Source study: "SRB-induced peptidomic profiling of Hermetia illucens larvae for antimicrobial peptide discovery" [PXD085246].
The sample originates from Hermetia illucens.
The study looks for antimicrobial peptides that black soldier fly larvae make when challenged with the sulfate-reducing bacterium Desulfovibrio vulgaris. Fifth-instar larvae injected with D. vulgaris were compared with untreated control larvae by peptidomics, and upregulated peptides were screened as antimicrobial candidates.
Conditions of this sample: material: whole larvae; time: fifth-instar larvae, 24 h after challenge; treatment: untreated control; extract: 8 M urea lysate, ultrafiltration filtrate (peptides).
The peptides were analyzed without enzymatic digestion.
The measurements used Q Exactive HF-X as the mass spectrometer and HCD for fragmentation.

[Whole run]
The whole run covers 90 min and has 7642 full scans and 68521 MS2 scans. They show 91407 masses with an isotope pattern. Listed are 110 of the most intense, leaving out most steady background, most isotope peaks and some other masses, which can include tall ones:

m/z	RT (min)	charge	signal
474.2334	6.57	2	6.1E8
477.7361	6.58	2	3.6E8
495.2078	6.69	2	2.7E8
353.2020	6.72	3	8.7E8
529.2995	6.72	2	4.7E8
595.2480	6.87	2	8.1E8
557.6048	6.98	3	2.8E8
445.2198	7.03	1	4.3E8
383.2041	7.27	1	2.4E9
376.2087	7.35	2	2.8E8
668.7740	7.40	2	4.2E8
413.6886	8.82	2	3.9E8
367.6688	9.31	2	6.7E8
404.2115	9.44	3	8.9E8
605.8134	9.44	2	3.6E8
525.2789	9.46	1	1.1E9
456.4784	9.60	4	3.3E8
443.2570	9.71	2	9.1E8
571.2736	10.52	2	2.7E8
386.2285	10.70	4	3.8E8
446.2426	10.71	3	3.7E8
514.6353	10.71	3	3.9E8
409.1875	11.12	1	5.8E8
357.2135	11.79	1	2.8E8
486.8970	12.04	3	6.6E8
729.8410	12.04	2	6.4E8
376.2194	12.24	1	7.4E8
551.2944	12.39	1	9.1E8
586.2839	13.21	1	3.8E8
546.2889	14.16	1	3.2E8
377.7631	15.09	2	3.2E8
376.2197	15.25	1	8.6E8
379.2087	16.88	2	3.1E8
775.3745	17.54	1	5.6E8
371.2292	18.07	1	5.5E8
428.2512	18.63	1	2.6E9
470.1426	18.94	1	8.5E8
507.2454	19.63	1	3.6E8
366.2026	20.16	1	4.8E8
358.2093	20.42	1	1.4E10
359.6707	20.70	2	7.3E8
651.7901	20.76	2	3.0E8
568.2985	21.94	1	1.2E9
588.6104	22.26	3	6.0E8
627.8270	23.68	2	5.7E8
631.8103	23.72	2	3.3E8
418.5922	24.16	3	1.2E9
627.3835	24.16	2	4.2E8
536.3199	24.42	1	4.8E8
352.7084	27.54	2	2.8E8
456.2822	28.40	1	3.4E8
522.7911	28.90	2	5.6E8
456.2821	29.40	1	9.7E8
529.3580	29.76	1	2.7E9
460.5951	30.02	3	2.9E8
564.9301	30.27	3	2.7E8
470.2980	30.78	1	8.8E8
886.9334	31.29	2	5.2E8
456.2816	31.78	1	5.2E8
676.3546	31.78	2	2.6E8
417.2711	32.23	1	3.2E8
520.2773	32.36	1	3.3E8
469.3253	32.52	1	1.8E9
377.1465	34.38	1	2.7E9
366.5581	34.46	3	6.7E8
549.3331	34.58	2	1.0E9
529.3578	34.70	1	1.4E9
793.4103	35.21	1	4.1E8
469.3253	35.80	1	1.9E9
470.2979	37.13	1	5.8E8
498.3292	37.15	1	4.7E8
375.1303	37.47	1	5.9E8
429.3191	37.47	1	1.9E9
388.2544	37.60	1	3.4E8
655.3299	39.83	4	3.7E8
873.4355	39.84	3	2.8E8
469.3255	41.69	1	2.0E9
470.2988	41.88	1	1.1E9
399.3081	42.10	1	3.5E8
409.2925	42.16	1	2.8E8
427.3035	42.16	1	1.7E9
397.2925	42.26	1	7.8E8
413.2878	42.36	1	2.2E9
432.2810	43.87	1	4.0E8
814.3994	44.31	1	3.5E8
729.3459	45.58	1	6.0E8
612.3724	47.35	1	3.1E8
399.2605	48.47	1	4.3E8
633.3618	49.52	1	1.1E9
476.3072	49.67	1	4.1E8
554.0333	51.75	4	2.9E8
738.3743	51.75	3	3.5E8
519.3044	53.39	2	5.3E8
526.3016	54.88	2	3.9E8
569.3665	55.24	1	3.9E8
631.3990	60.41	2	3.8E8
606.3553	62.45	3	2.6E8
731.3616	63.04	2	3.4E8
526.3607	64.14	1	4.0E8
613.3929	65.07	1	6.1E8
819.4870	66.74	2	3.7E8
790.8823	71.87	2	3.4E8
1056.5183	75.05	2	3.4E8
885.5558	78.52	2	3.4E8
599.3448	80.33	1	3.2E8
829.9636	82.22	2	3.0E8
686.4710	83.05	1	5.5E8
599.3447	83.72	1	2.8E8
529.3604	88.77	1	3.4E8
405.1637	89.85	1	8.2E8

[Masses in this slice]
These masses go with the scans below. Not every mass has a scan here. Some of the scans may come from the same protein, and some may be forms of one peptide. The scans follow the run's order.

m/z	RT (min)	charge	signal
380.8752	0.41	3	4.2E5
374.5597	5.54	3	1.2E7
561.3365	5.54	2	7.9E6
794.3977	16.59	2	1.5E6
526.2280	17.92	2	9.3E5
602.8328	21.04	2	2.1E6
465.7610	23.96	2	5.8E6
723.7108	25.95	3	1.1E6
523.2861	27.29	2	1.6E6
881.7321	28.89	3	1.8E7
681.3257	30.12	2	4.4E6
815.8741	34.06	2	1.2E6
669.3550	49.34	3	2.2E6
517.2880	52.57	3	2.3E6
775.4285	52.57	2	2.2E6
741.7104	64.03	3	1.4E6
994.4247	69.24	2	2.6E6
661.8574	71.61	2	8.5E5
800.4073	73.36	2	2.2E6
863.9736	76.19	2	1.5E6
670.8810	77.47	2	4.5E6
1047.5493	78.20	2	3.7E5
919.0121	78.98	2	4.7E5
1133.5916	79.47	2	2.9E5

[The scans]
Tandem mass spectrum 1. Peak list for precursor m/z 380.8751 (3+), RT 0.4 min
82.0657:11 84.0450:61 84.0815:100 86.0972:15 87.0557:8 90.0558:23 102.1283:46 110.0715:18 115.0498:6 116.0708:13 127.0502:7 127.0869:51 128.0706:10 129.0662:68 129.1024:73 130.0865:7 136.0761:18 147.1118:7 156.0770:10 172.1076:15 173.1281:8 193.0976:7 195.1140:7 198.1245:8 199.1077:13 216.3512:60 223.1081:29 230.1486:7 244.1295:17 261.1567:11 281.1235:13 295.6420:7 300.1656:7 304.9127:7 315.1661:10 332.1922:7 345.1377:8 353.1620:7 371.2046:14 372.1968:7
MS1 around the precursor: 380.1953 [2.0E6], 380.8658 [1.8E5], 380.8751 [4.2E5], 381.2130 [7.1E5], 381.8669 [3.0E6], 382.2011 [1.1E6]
Peptide candidates: unidentified

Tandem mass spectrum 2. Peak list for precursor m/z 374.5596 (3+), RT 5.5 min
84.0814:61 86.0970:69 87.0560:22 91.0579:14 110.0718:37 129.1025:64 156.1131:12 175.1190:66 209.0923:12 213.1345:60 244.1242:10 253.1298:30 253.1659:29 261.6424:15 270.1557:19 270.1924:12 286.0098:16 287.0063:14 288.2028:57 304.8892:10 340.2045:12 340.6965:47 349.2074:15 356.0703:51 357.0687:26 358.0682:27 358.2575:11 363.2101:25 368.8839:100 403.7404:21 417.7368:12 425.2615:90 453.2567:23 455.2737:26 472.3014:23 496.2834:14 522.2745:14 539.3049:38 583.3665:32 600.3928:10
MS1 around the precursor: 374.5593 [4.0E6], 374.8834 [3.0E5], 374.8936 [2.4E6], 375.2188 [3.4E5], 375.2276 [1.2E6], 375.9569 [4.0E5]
Peptide candidates:
1. LRANKNHIR, probability 0.99
Protein: Large ribosomal subunit protein uL23 N-terminal domain-containing protein (HERILL_LOCUS3971, A0A7R8YQU6)
Peaks accounted for:
84.0814	K-NH3 immonium
86.0970	L/I immonium
87.0560	N immonium
110.0718	H immonium
175.1190	y1
213.1345	y3^2
253.1659	b2-NH3
261.6424	y4-NH3^2
270.1557	y4^2
270.1924	b2
288.2028	y2
340.2045	b6-H2O^2
340.6965	b6-NH3^2
349.2074	b6^2
368.8839	precursor-NH3^3
417.7368	b7^2
425.2615	y3
455.2737	b4
496.2834	y8-NH3^2
522.2745	y4-NH3
539.3049	y4
583.3665	b5

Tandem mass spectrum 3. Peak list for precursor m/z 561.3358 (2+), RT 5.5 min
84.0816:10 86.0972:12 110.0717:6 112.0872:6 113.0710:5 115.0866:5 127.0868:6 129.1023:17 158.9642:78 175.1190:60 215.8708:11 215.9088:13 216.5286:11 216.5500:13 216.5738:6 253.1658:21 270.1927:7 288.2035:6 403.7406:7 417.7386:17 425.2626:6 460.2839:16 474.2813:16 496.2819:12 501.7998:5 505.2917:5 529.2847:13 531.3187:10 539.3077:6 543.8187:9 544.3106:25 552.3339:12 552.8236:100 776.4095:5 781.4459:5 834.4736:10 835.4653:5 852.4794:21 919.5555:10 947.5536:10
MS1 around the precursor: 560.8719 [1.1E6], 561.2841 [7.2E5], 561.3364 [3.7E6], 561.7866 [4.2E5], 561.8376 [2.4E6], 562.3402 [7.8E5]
Same neutral mass as scan 2, at another charge and at about the same time. The peaks in common include that scan's b2, b7^2, y1, y2, y3 and y4.
Peptide candidates:
1. LRANKNHIR, probability 0.99
Protein: Large ribosomal subunit protein uL23 N-terminal domain-containing protein (HERILL_LOCUS3971, A0A7R8YQU6)
Peaks accounted for:
84.0816	K-NH3 immonium
86.0972	L/I immonium
110.0717	H immonium
112.0872	R-NH3 immonium
175.1190	y1
253.1658	b2-NH3
270.1927	b2
288.2035	y2
417.7386	b7^2
425.2626	y3
474.2813	b8^2
496.2819	y8-NH3^2
539.3077	y4
552.3339	precursor-H2O^2
552.8236	precursor-NH3^2
781.4459	y6
834.4736	b7
852.4794	y7
919.5555	a8
947.5536	b8

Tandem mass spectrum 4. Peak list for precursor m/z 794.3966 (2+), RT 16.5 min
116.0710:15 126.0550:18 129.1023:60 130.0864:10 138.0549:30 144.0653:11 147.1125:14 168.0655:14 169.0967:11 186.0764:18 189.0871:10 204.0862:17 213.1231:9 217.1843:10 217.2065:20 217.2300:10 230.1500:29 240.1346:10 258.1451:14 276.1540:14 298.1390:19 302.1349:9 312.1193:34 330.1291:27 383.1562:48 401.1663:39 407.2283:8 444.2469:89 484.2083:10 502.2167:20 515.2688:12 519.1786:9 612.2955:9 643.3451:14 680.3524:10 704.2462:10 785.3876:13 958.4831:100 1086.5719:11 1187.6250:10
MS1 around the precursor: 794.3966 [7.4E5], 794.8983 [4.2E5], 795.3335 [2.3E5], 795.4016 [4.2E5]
Peptide candidates:
1. [+42.0106]-ADTATKPSTSAAPAEK, probability 0.99
Protein: Large ribosomal subunit protein eL33 (HERILL_LOCUS15287, A0A7R8V5R0)
Peaks accounted for:
129.1023	y1-H2O
130.0864	y1-NH3
147.1125	y1
169.0967	internal-AP
189.0871	internal-ST
230.1500	internal-TK
240.1346	internal-AAP
258.1451	y2-H2O
276.1540	y2
298.1390	internal-PAE
302.1349	a3
312.1193	b3-H2O
330.1291	b3
383.1562	b4-H2O
401.1663	b4
444.2469	y4
484.2083	b5-H2O
502.2167	b5
612.2955	b6-H2O
680.3524	y14^2
785.3876	precursor-H2O^2
958.4831	y10
1086.5719	y11
1187.6250	y12

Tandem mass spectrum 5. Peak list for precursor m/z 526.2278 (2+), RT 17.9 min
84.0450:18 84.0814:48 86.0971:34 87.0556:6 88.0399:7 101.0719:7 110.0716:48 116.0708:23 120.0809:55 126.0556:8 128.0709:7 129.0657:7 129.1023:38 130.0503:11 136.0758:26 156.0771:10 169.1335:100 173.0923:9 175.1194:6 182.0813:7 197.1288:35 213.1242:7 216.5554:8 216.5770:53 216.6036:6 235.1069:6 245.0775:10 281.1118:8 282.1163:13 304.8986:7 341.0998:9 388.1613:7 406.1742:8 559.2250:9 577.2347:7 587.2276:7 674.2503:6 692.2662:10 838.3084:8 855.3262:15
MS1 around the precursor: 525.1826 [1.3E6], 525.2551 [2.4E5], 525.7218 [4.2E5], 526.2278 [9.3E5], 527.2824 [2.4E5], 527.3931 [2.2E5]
Peptide candidates:
1. PVYDGNHSY, probability 0.99
Protein: Alpha-galactosidase (HERILL_LOCUS14340, A0A7R8YZU4)
Peaks accounted for:
87.0556	N immonium
88.0399	D immonium
110.0716	H immonium
136.0758	Y immonium
169.1335	a2
182.0813	y1
197.1288	b2
388.1613	y3-H2O
406.1742	y3
559.2250	y5-H2O
577.2347	y5
674.2503	y6-H2O
692.2662	y6
838.3084	y7-NH3
855.3262	y7

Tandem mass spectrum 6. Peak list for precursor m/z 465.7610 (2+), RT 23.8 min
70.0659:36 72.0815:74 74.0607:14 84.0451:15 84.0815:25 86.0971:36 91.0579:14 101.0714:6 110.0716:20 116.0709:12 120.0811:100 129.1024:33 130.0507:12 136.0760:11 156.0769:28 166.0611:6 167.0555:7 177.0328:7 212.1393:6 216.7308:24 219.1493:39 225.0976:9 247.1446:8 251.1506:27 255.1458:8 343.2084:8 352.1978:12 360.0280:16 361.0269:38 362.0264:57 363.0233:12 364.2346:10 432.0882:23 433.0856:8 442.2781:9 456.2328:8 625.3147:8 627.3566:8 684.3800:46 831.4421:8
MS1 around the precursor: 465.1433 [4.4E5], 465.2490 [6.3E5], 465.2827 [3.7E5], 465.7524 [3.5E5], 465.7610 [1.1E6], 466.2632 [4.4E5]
Peptide candidates:
1. VFGGQVAPR, probability 0.95
Protein: Peptidase S1 domain-containing protein (HERILL_LOCUS9949, A0A7R8YWD4)
Peaks accounted for:
70.0659	P immonium
72.0815	V immonium
84.0451	Q-NH3 immonium
101.0714	Q immonium
120.0811	F immonium
219.1493	a2
247.1446	b2
255.1458	y2-NH3
343.2084	y3
442.2781	y4
627.3566	y6
684.3800	y7
831.4421	y8

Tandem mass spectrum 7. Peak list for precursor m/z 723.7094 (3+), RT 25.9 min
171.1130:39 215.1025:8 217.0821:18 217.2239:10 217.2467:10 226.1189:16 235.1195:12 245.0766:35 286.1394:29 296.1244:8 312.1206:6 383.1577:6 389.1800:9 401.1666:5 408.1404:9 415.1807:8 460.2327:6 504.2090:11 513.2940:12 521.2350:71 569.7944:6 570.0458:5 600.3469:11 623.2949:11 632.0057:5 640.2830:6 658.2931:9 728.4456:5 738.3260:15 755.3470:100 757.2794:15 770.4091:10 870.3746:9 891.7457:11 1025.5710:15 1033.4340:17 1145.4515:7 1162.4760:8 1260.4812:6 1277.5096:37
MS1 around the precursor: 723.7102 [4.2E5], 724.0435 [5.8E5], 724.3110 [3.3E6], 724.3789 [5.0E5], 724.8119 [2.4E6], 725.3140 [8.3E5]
Compared with scan 4, the neutral mass is about 581.33 Da heavier. The peaks in common include that scan's b4. Moved by the same mass: that scan's y1 to 728.4456 (y7 here), y4 to 1025.5710 (y10 here).
Peptide candidates:
1. [+42.0106]-ADTATKPSTSAAPAEKSAPGLR, probability 0.60
Protein: Large ribosomal subunit protein eL33 (HERILL_LOCUS15287, A0A7R8V5R0), if the peptide is right
Peaks accounted for:
312.1206	b3-H2O
383.1577	b4-H2O
401.1666	b4
513.2940	y10^2
600.3469	y6
728.4456	y7
770.4091	y16^2
1025.5710	y10

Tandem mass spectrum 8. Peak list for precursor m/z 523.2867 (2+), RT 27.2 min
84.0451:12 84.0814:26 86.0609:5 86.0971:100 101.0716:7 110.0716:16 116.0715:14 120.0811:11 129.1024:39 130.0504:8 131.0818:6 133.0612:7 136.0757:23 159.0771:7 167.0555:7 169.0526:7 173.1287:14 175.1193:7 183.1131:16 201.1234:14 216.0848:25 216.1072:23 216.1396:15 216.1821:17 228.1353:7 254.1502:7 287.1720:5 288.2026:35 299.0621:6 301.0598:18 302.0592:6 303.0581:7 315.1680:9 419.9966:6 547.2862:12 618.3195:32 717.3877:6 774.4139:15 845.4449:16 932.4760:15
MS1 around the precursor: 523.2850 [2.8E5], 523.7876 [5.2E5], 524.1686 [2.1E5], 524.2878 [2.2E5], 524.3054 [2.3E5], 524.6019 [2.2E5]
Peptide candidates:
1. ISAGVASGDLR, probability 0.99
Protein: Peptidase S1 domain-containing protein (HERILL_LOCUS9949, A0A7R8YWD4)
Peaks accounted for:
86.0971	L/I immonium
131.0818	internal-SA-CO
159.0771	internal-SA
173.1287	a2
175.1193	y1
183.1131	b2-H2O
201.1234	b2
228.1353	internal-AGV
254.1502	b3-H2O
288.2026	y2
315.1680	internal-SAGV
547.2862	y5
618.3195	y6
717.3877	y7
774.4139	y8
845.4449	y9
932.4760	y10

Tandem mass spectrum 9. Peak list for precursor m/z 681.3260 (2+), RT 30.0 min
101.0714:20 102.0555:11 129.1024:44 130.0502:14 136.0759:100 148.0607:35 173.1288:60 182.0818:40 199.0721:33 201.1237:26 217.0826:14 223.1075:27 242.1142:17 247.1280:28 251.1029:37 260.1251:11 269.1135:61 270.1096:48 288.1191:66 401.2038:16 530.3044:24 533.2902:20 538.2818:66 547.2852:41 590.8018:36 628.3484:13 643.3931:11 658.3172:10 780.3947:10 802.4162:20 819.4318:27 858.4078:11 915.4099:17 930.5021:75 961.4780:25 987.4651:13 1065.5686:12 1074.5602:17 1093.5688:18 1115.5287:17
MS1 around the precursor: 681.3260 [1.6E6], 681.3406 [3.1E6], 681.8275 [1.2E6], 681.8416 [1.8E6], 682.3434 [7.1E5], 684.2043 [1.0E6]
Peptide candidates:
1. SLGEKLDDEQVE, probability 0.90
Protein: Myosin light chain alkali (HERILL_LOCUS12886, A0A7R8V1I9)
Peaks accounted for:
101.0714	Q immonium
102.0555	E immonium
130.0502	y1-H2O
148.0607	y1
173.1288	a2
201.1237	b2
247.1280	y2
987.4651	b9
1115.5287	b10

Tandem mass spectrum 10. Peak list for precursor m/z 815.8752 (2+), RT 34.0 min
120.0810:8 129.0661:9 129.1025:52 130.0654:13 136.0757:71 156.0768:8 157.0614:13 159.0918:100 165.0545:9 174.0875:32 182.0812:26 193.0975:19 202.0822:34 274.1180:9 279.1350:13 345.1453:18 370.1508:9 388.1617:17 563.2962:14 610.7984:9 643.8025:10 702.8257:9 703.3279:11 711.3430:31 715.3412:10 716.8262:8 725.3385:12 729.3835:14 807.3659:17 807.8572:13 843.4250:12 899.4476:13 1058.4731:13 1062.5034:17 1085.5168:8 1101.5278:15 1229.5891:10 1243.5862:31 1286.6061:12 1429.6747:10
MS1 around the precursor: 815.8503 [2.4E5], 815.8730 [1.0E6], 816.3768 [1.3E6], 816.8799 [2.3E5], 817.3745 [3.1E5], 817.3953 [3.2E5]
Peptide candidates:
1. NSWGKRWGEQGYY, probability 0.99
Protein: Cysteine proteinase (HERILL_LOCUS14652, A0A7R8V5Y2)
Peaks accounted for:
136.0757	Y immonium
159.0918	W immonium
174.0875	a2
182.0812	y1
202.0822	b2
274.1180	internal-SW
345.1453	y2
370.1508	b3-H2O
388.1617	b3
643.8025	b11^2
715.3412	y11^2
716.8262	b12-NH3^2
725.3385	b12^2
729.3835	b6
807.3659	precursor-NH3^2
1058.4731	y8
1101.5278	b9
1229.5891	b10
1243.5862	y10
1286.6061	b11
1429.6747	y11

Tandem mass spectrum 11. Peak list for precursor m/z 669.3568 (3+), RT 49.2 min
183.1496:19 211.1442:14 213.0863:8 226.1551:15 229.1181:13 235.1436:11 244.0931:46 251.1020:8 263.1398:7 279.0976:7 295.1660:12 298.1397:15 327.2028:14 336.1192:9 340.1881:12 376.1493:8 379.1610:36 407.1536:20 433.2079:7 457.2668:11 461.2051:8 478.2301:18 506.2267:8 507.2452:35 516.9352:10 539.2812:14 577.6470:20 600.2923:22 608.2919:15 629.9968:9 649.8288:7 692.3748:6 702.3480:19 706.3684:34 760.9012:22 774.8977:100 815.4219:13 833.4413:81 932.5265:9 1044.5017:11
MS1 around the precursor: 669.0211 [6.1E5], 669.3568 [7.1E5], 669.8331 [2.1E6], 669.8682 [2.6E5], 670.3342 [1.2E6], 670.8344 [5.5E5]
Peptide candidates: none found

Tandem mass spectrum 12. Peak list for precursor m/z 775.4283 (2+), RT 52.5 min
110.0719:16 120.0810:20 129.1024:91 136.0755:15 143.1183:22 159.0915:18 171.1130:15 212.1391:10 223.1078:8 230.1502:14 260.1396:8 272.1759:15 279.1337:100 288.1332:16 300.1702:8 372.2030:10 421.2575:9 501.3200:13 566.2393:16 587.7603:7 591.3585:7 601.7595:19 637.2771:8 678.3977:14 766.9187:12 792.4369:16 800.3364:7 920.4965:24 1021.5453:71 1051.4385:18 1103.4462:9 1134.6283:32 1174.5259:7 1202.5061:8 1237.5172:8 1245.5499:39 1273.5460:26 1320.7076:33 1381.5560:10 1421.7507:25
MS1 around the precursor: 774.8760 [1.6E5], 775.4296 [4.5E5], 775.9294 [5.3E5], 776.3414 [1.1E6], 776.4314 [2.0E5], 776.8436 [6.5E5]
Peptide candidates:
1. KTWITQNSGIRFV, probability 0.99
Protein: Peptidase S1 domain-containing protein (HERILL_LOCUS9949, A0A7R8YWD4)
Peaks accounted for:
120.0810	F immonium
159.0915	W immonium
212.1391	b2-H2O
230.1502	b2
421.2575	y3
591.3585	y5
678.3977	y6
766.9187	precursor-NH3^2
792.4369	y7
920.4965	y8
1021.5453	y9
1134.6283	y10
1320.7076	y11
1421.7507	y12

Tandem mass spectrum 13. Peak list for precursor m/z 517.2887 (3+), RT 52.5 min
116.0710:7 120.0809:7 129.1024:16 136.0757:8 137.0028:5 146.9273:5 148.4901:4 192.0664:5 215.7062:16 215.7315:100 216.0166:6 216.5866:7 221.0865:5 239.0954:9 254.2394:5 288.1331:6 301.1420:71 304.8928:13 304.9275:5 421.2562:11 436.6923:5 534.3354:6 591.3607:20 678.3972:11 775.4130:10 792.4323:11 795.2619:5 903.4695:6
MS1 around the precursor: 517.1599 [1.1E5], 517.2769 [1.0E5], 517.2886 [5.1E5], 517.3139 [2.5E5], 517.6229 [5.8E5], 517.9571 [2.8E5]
The same neutral mass as scan 12, at another charge and at about the same time. Shared peaks include scan 12's y3, y5, y6 and y7.
Peptide candidates:
1. KTWITQNSGIRFV, probability 0.90
Protein: Peptidase S1 domain-containing protein (HERILL_LOCUS9949, A0A7R8YWD4)
Peaks accounted for:
120.0809	F immonium
421.2562	y3
534.3354	y4
591.3607	y5
678.3972	y6
775.4130	y7-NH3
792.4323	y7
903.4695	y8-NH3

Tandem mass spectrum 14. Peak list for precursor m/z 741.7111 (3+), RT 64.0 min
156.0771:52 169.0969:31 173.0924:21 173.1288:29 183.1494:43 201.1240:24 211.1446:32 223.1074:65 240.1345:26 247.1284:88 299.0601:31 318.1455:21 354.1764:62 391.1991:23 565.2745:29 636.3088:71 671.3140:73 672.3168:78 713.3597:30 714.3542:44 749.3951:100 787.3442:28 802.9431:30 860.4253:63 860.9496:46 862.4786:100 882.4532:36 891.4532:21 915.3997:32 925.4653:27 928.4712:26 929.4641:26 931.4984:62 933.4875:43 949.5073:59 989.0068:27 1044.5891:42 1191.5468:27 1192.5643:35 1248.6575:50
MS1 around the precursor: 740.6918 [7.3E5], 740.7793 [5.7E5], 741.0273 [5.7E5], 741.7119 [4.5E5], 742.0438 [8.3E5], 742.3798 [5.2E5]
Peptide candidates:
1. AELNHALLSLGEKLDDEQVE, probability 0.90
Protein: Myosin light chain alkali (HERILL_LOCUS12886, A0A7R8V1I9)
Peaks accounted for:
173.0924	a2
173.1288	internal-LS-CO
201.1240	internal-LS
247.1284	y2
565.2745	b5
636.3088	b6
672.3168	y12-H2O^2
749.3951	b7
802.9431	b15^2
862.4786	b8
931.4984	b9-H2O
949.5073	b9
989.0068	b18^2
1044.5891	b10-H2O
1248.6575	b12

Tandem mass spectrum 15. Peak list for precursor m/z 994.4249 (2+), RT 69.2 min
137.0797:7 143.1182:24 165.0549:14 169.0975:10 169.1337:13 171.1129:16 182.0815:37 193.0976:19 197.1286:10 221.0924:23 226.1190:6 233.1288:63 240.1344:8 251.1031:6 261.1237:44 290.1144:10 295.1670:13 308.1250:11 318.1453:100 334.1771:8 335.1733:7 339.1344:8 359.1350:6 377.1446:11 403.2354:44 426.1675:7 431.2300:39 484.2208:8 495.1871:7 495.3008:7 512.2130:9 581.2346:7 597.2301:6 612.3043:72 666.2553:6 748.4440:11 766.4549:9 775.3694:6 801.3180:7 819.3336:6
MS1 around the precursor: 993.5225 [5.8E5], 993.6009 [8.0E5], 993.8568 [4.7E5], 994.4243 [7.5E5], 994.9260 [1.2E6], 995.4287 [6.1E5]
Peptide candidates:
1. GYSSYGSYGYAGYPYGLY, probability 0.90
Protein: Cuticle protein 16.5 (HERILL_LOCUS4722, A0A7R8UJC7)
Peaks accounted for:
182.0815	y1
193.0976	a2
221.0924	b2
290.1144	b3-H2O
295.1670	y2
308.1250	b3
318.1453	internal-GYP
334.1771	y3-H2O
377.1446	b4-H2O
431.2300	internal-PYGL
597.2301	b6-H2O
612.3043	y5
775.3694	y6

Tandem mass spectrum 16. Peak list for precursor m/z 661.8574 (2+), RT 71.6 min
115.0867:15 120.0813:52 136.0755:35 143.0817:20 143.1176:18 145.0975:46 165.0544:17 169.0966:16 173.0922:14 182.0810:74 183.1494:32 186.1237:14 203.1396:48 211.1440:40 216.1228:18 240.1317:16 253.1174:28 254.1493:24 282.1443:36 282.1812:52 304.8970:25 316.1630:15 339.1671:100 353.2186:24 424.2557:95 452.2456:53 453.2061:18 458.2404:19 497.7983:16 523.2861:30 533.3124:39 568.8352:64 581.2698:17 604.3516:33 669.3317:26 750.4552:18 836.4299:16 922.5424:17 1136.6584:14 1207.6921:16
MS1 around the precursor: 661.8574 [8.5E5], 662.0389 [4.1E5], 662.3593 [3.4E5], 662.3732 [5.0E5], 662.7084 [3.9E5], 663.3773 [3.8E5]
Peptide candidates:
1. [-17.0265]-QGIGIAQQGANVLA, probability 0.90
Protein: Uncharacterized protein (HERILL_LOCUS13344, A0A7R8Z0C9)
Peaks accounted for:
203.1396	y2
254.1493	a3
282.1443	b3
339.1671	b4
424.2557	a5
452.2456	b5
523.2861	b6
836.4299	b9

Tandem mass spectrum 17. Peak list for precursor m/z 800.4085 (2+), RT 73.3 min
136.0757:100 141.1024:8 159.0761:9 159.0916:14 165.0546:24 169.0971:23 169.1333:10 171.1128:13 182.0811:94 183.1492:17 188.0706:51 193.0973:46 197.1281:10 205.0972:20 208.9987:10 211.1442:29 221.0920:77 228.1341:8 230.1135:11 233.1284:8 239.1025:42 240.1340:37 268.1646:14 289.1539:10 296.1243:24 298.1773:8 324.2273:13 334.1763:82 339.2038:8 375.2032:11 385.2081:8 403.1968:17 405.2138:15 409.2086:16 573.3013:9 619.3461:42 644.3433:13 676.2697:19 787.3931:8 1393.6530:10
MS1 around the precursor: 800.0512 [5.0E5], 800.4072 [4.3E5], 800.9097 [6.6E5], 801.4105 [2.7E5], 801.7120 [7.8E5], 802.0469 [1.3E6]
Peptide candidates:
1. GYLAPAAYSSPLLGGY, probability 0.99
Protein: Cuticle protein 16.5 (HERILL_LOCUS4722, A0A7R8UJC7)
Peaks accounted for:
136.0757	Y immonium
141.1024	internal-AP-CO
169.0971	internal-AP
171.1128	internal-LG
182.0811	y1
183.1492	internal-PL-CO
193.0973	a2
211.1442	internal-PL
221.0920	b2
228.1341	internal-LGG
239.1025	y2
240.1340	internal-APA
296.1243	y3
298.1773	internal-SPL
324.2273	internal-PLL
334.1763	b3
385.2081	internal-SSPL
403.1968	internal-PAAY
405.2138	b4
409.2086	y4
573.3013	b6
619.3461	y6
644.3433	b7

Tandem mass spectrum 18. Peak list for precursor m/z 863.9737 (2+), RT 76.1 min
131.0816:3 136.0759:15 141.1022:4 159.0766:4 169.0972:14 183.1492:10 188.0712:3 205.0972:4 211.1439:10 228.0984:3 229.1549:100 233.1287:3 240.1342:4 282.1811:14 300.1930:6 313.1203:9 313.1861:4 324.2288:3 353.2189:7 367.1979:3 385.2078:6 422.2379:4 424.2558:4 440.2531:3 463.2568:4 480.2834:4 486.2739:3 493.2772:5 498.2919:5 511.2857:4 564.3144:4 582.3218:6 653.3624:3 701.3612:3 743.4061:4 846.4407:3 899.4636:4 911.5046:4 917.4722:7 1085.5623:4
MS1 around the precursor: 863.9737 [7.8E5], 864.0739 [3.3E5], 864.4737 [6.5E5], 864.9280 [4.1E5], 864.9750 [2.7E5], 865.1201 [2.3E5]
Peptide candidates:
1. SSPLLGGYAAPALASAAPL, probability 0.90
Protein: Cuticle protein 16.5 (HERILL_LOCUS4722, A0A7R8UJC7)
Peaks accounted for:
131.0816	internal-AS-CO
136.0759	Y immonium
141.1022	internal-AP-CO
159.0766	internal-AS
169.0972	internal-AP
211.1439	y2-H2O
229.1549	y2
240.1342	internal-AAP
282.1811	y3-H2O
300.1930	y3
324.2288	internal-PLL
353.2189	y4-H2O
367.1979	b4-H2O
385.2078	b4
440.2531	y5-H2O
480.2834	b5-H2O
498.2919	b5
511.2857	y6-H2O
846.4407	b9
899.4636	b10-H2O
917.4722	b10
1085.5623	b12

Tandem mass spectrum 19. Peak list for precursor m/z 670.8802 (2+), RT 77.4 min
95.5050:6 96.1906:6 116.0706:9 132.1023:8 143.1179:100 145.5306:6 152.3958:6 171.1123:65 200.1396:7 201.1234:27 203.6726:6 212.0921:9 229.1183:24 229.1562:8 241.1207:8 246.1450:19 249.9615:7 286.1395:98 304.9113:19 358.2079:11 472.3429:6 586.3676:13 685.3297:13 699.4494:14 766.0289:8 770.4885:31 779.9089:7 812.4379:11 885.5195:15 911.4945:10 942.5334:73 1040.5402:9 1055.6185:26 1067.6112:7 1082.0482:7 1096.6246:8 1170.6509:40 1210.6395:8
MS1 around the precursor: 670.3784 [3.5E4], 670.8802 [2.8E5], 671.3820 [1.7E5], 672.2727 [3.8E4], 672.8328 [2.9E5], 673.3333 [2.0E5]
Peptide candidates:
1. AVDLGDALRALNL, probability 0.99
Protein: Myosin light chain alkali (HERILL_LOCUS12886, A0A7R8V1I9)
Peaks accounted for:
132.1023	y1
143.1179	a2
171.1123	b2
229.1183	y2-NH3
246.1450	y2
286.1395	b3
586.3676	y5
699.4494	y6
770.4885	y7
885.5195	y8
911.4945	b9
942.5334	y9
1055.6185	y10
1170.6509	y11

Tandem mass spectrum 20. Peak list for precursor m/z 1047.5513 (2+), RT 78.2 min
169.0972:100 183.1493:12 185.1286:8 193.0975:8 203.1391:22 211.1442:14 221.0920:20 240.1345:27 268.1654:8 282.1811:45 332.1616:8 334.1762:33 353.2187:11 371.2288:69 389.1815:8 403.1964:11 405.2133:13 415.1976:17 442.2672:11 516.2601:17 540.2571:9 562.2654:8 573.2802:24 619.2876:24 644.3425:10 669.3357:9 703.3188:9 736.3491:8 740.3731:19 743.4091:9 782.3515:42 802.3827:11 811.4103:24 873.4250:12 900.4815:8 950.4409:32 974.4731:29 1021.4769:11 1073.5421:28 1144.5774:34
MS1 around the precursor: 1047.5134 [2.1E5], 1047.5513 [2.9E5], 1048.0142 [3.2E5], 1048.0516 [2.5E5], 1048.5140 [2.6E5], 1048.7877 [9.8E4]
Against scan 17, this peptide measures about 494.29 Da heavier. The peaks in common include that scan's b2, b3, b4 and b7.
Peptide candidates:
1. GYLAPAAYSSPLLGGYAAPALA, probability 0.90
Protein: Cuticle protein 16.5 (HERILL_LOCUS4722, A0A7R8UJC7)
Peaks accounted for:
185.1286	y2-H2O
193.0975	a2
203.1391	y2
221.0920	b2
240.1345	internal-APA
282.1811	internal-LAP
334.1762	b3
353.2187	y4-H2O
371.2288	y4
403.1964	internal-PAAY
405.2133	b4
442.2672	y5
644.3425	b7

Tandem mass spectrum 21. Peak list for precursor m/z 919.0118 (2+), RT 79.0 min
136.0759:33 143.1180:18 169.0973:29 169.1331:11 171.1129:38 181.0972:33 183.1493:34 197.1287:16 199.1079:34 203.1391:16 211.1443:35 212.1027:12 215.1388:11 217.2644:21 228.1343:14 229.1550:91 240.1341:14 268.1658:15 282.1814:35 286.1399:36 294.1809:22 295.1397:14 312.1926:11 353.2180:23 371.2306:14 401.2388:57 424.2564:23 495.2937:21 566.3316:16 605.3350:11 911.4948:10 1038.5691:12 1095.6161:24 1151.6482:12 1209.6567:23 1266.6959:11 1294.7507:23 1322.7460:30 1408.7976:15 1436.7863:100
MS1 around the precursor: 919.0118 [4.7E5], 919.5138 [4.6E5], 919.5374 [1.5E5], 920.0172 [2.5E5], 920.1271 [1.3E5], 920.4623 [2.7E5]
Compared with scan 19, this peptide measures about 496.26 Da heavier. Shared peaks include that scan's b2, b3 and b9.
Peptide candidates:
1. AVDLGDALRALNLNPTLA, probability 0.90
Protein: Myosin light chain alkali (HERILL_LOCUS12886, A0A7R8V1I9)
Peaks accounted for:
143.1180	a2
171.1129	b2
203.1391	y2
286.1399	b3
294.1809	internal-PTL-H2O
312.1926	internal-PTL
401.2388	y4
605.3350	b12^2
911.4948	b9
1095.6161	b11
1209.6567	b12
1294.7507	a13
1322.7460	b13
1408.7976	a14
1436.7863	b14

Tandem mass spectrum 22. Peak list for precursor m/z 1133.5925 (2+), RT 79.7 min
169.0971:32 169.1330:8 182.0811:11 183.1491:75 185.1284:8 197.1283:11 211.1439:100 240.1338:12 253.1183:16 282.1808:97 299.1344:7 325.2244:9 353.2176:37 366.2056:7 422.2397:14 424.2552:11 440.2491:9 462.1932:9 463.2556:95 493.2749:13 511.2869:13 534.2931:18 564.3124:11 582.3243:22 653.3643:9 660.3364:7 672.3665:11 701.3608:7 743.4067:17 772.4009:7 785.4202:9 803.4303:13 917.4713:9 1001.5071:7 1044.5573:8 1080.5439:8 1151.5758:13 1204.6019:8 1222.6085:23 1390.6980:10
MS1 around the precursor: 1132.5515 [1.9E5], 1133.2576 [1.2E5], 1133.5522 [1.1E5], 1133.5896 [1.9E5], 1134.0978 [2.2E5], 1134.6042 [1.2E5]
Peptide candidates:
1. AAYSSPLLGGYAAPALASAAPLAY, probability 0.90
Protein: Cuticle protein 16.5 (HERILL_LOCUS4722, A0A7R8UJC7)
Peaks accounted for:
182.0811	y1
240.1338	internal-AAP
253.1183	y2
282.1808	internal-PAL
353.2176	internal-APAL
366.2056	y3
440.2491	internal-PALAS
462.1932	b5-H2O
463.2556	y4
511.2869	internal-PALASA
534.2931	y5
785.4202	b8-H2O
803.4303	b8
917.4713	b10
1080.5439	b11
1151.5758	b12
1204.6019	b13-H2O
1222.6085	b13
1390.6980	b15

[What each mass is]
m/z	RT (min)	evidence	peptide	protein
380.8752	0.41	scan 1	unlabelled	-
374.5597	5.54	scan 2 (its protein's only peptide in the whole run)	LRANKNHIR	Large ribosomal subunit protein uL23 N-terminal domain-containing protein (A0A7R8YQU6) (rests on one peptide)
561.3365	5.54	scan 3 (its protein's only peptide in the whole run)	LRANKNHIR	Large ribosomal subunit protein uL23 N-terminal domain-containing protein (A0A7R8YQU6) (rests on one peptide)
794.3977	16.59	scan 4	[+42.0106]-ADTATKPSTSAAPAEK	Large ribosomal subunit protein eL33 (A0A7R8V5R0)
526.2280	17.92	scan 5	PVYDGNHSY	Alpha-galactosidase (A0A7R8YZU4)
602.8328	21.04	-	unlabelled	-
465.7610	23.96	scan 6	VFGGQVAPR	Peptidase S1 domain-containing protein (A0A7R8YWD4)
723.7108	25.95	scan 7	[+42.0106]-ADTATKPSTSAAPAEKSAPGLR (uncertain)	Large ribosomal subunit protein eL33 (A0A7R8V5R0), if the peptide is right
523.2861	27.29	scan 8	ISAGVASGDLR	Peptidase S1 domain-containing protein (A0A7R8YWD4)
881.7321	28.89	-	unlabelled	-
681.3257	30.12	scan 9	SLGEKLDDEQVE	Myosin light chain alkali (A0A7R8V1I9)
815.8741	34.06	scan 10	NSWGKRWGEQGYY	Cysteine proteinase (A0A7R8V5Y2)
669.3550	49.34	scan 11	unlabelled	-
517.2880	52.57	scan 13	KTWITQNSGIRFV	Peptidase S1 domain-containing protein (A0A7R8YWD4)
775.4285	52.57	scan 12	KTWITQNSGIRFV	Peptidase S1 domain-containing protein (A0A7R8YWD4)
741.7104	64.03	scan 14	AELNHALLSLGEKLDDEQVE	Myosin light chain alkali (A0A7R8V1I9)
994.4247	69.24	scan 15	GYSSYGSYGYAGYPYGLY	Cuticle protein 16.5 (A0A7R8UJC7)
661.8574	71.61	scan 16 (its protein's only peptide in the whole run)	[-17.0265]-QGIGIAQQGANVLA	Uncharacterized protein (A0A7R8Z0C9) (rests on one peptide)
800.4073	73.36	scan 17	GYLAPAAYSSPLLGGY	Cuticle protein 16.5 (A0A7R8UJC7)
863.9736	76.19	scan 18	SSPLLGGYAAPALASAAPL	Cuticle protein 16.5 (A0A7R8UJC7)
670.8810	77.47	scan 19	AVDLGDALRALNL	Myosin light chain alkali (A0A7R8V1I9)
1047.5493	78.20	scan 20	GYLAPAAYSSPLLGGYAAPALA	Cuticle protein 16.5 (A0A7R8UJC7)
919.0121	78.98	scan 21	AVDLGDALRALNLNPTLA	Myosin light chain alkali (A0A7R8V1I9)
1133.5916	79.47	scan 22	AAYSSPLLGGYAAPALASAAPLAY	Cuticle protein 16.5 (A0A7R8UJC7)

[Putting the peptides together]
- Scans 6, 8, 12 and 13: 3 peptides of Peptidase S1 domain-containing protein (HERILL_LOCUS9949, A0A7R8YWD4). These scans cover residues 46-56, 85-93 and 309-321 of its 321 residues.
- Scans 9, 14, 19 and 21: 4 peptides of Myosin light chain alkali (HERILL_LOCUS12886, A0A7R8V1I9). These scans cover residues 30-47 and 105-124 of its 158 residues.
- Scans 15, 17, 18, 20 and 22: 5 peptides of Cuticle protein 16.5 (HERILL_LOCUS4722, A0A7R8UJC7). These scans cover residues 17-45 and 88-105 of its 111 residues.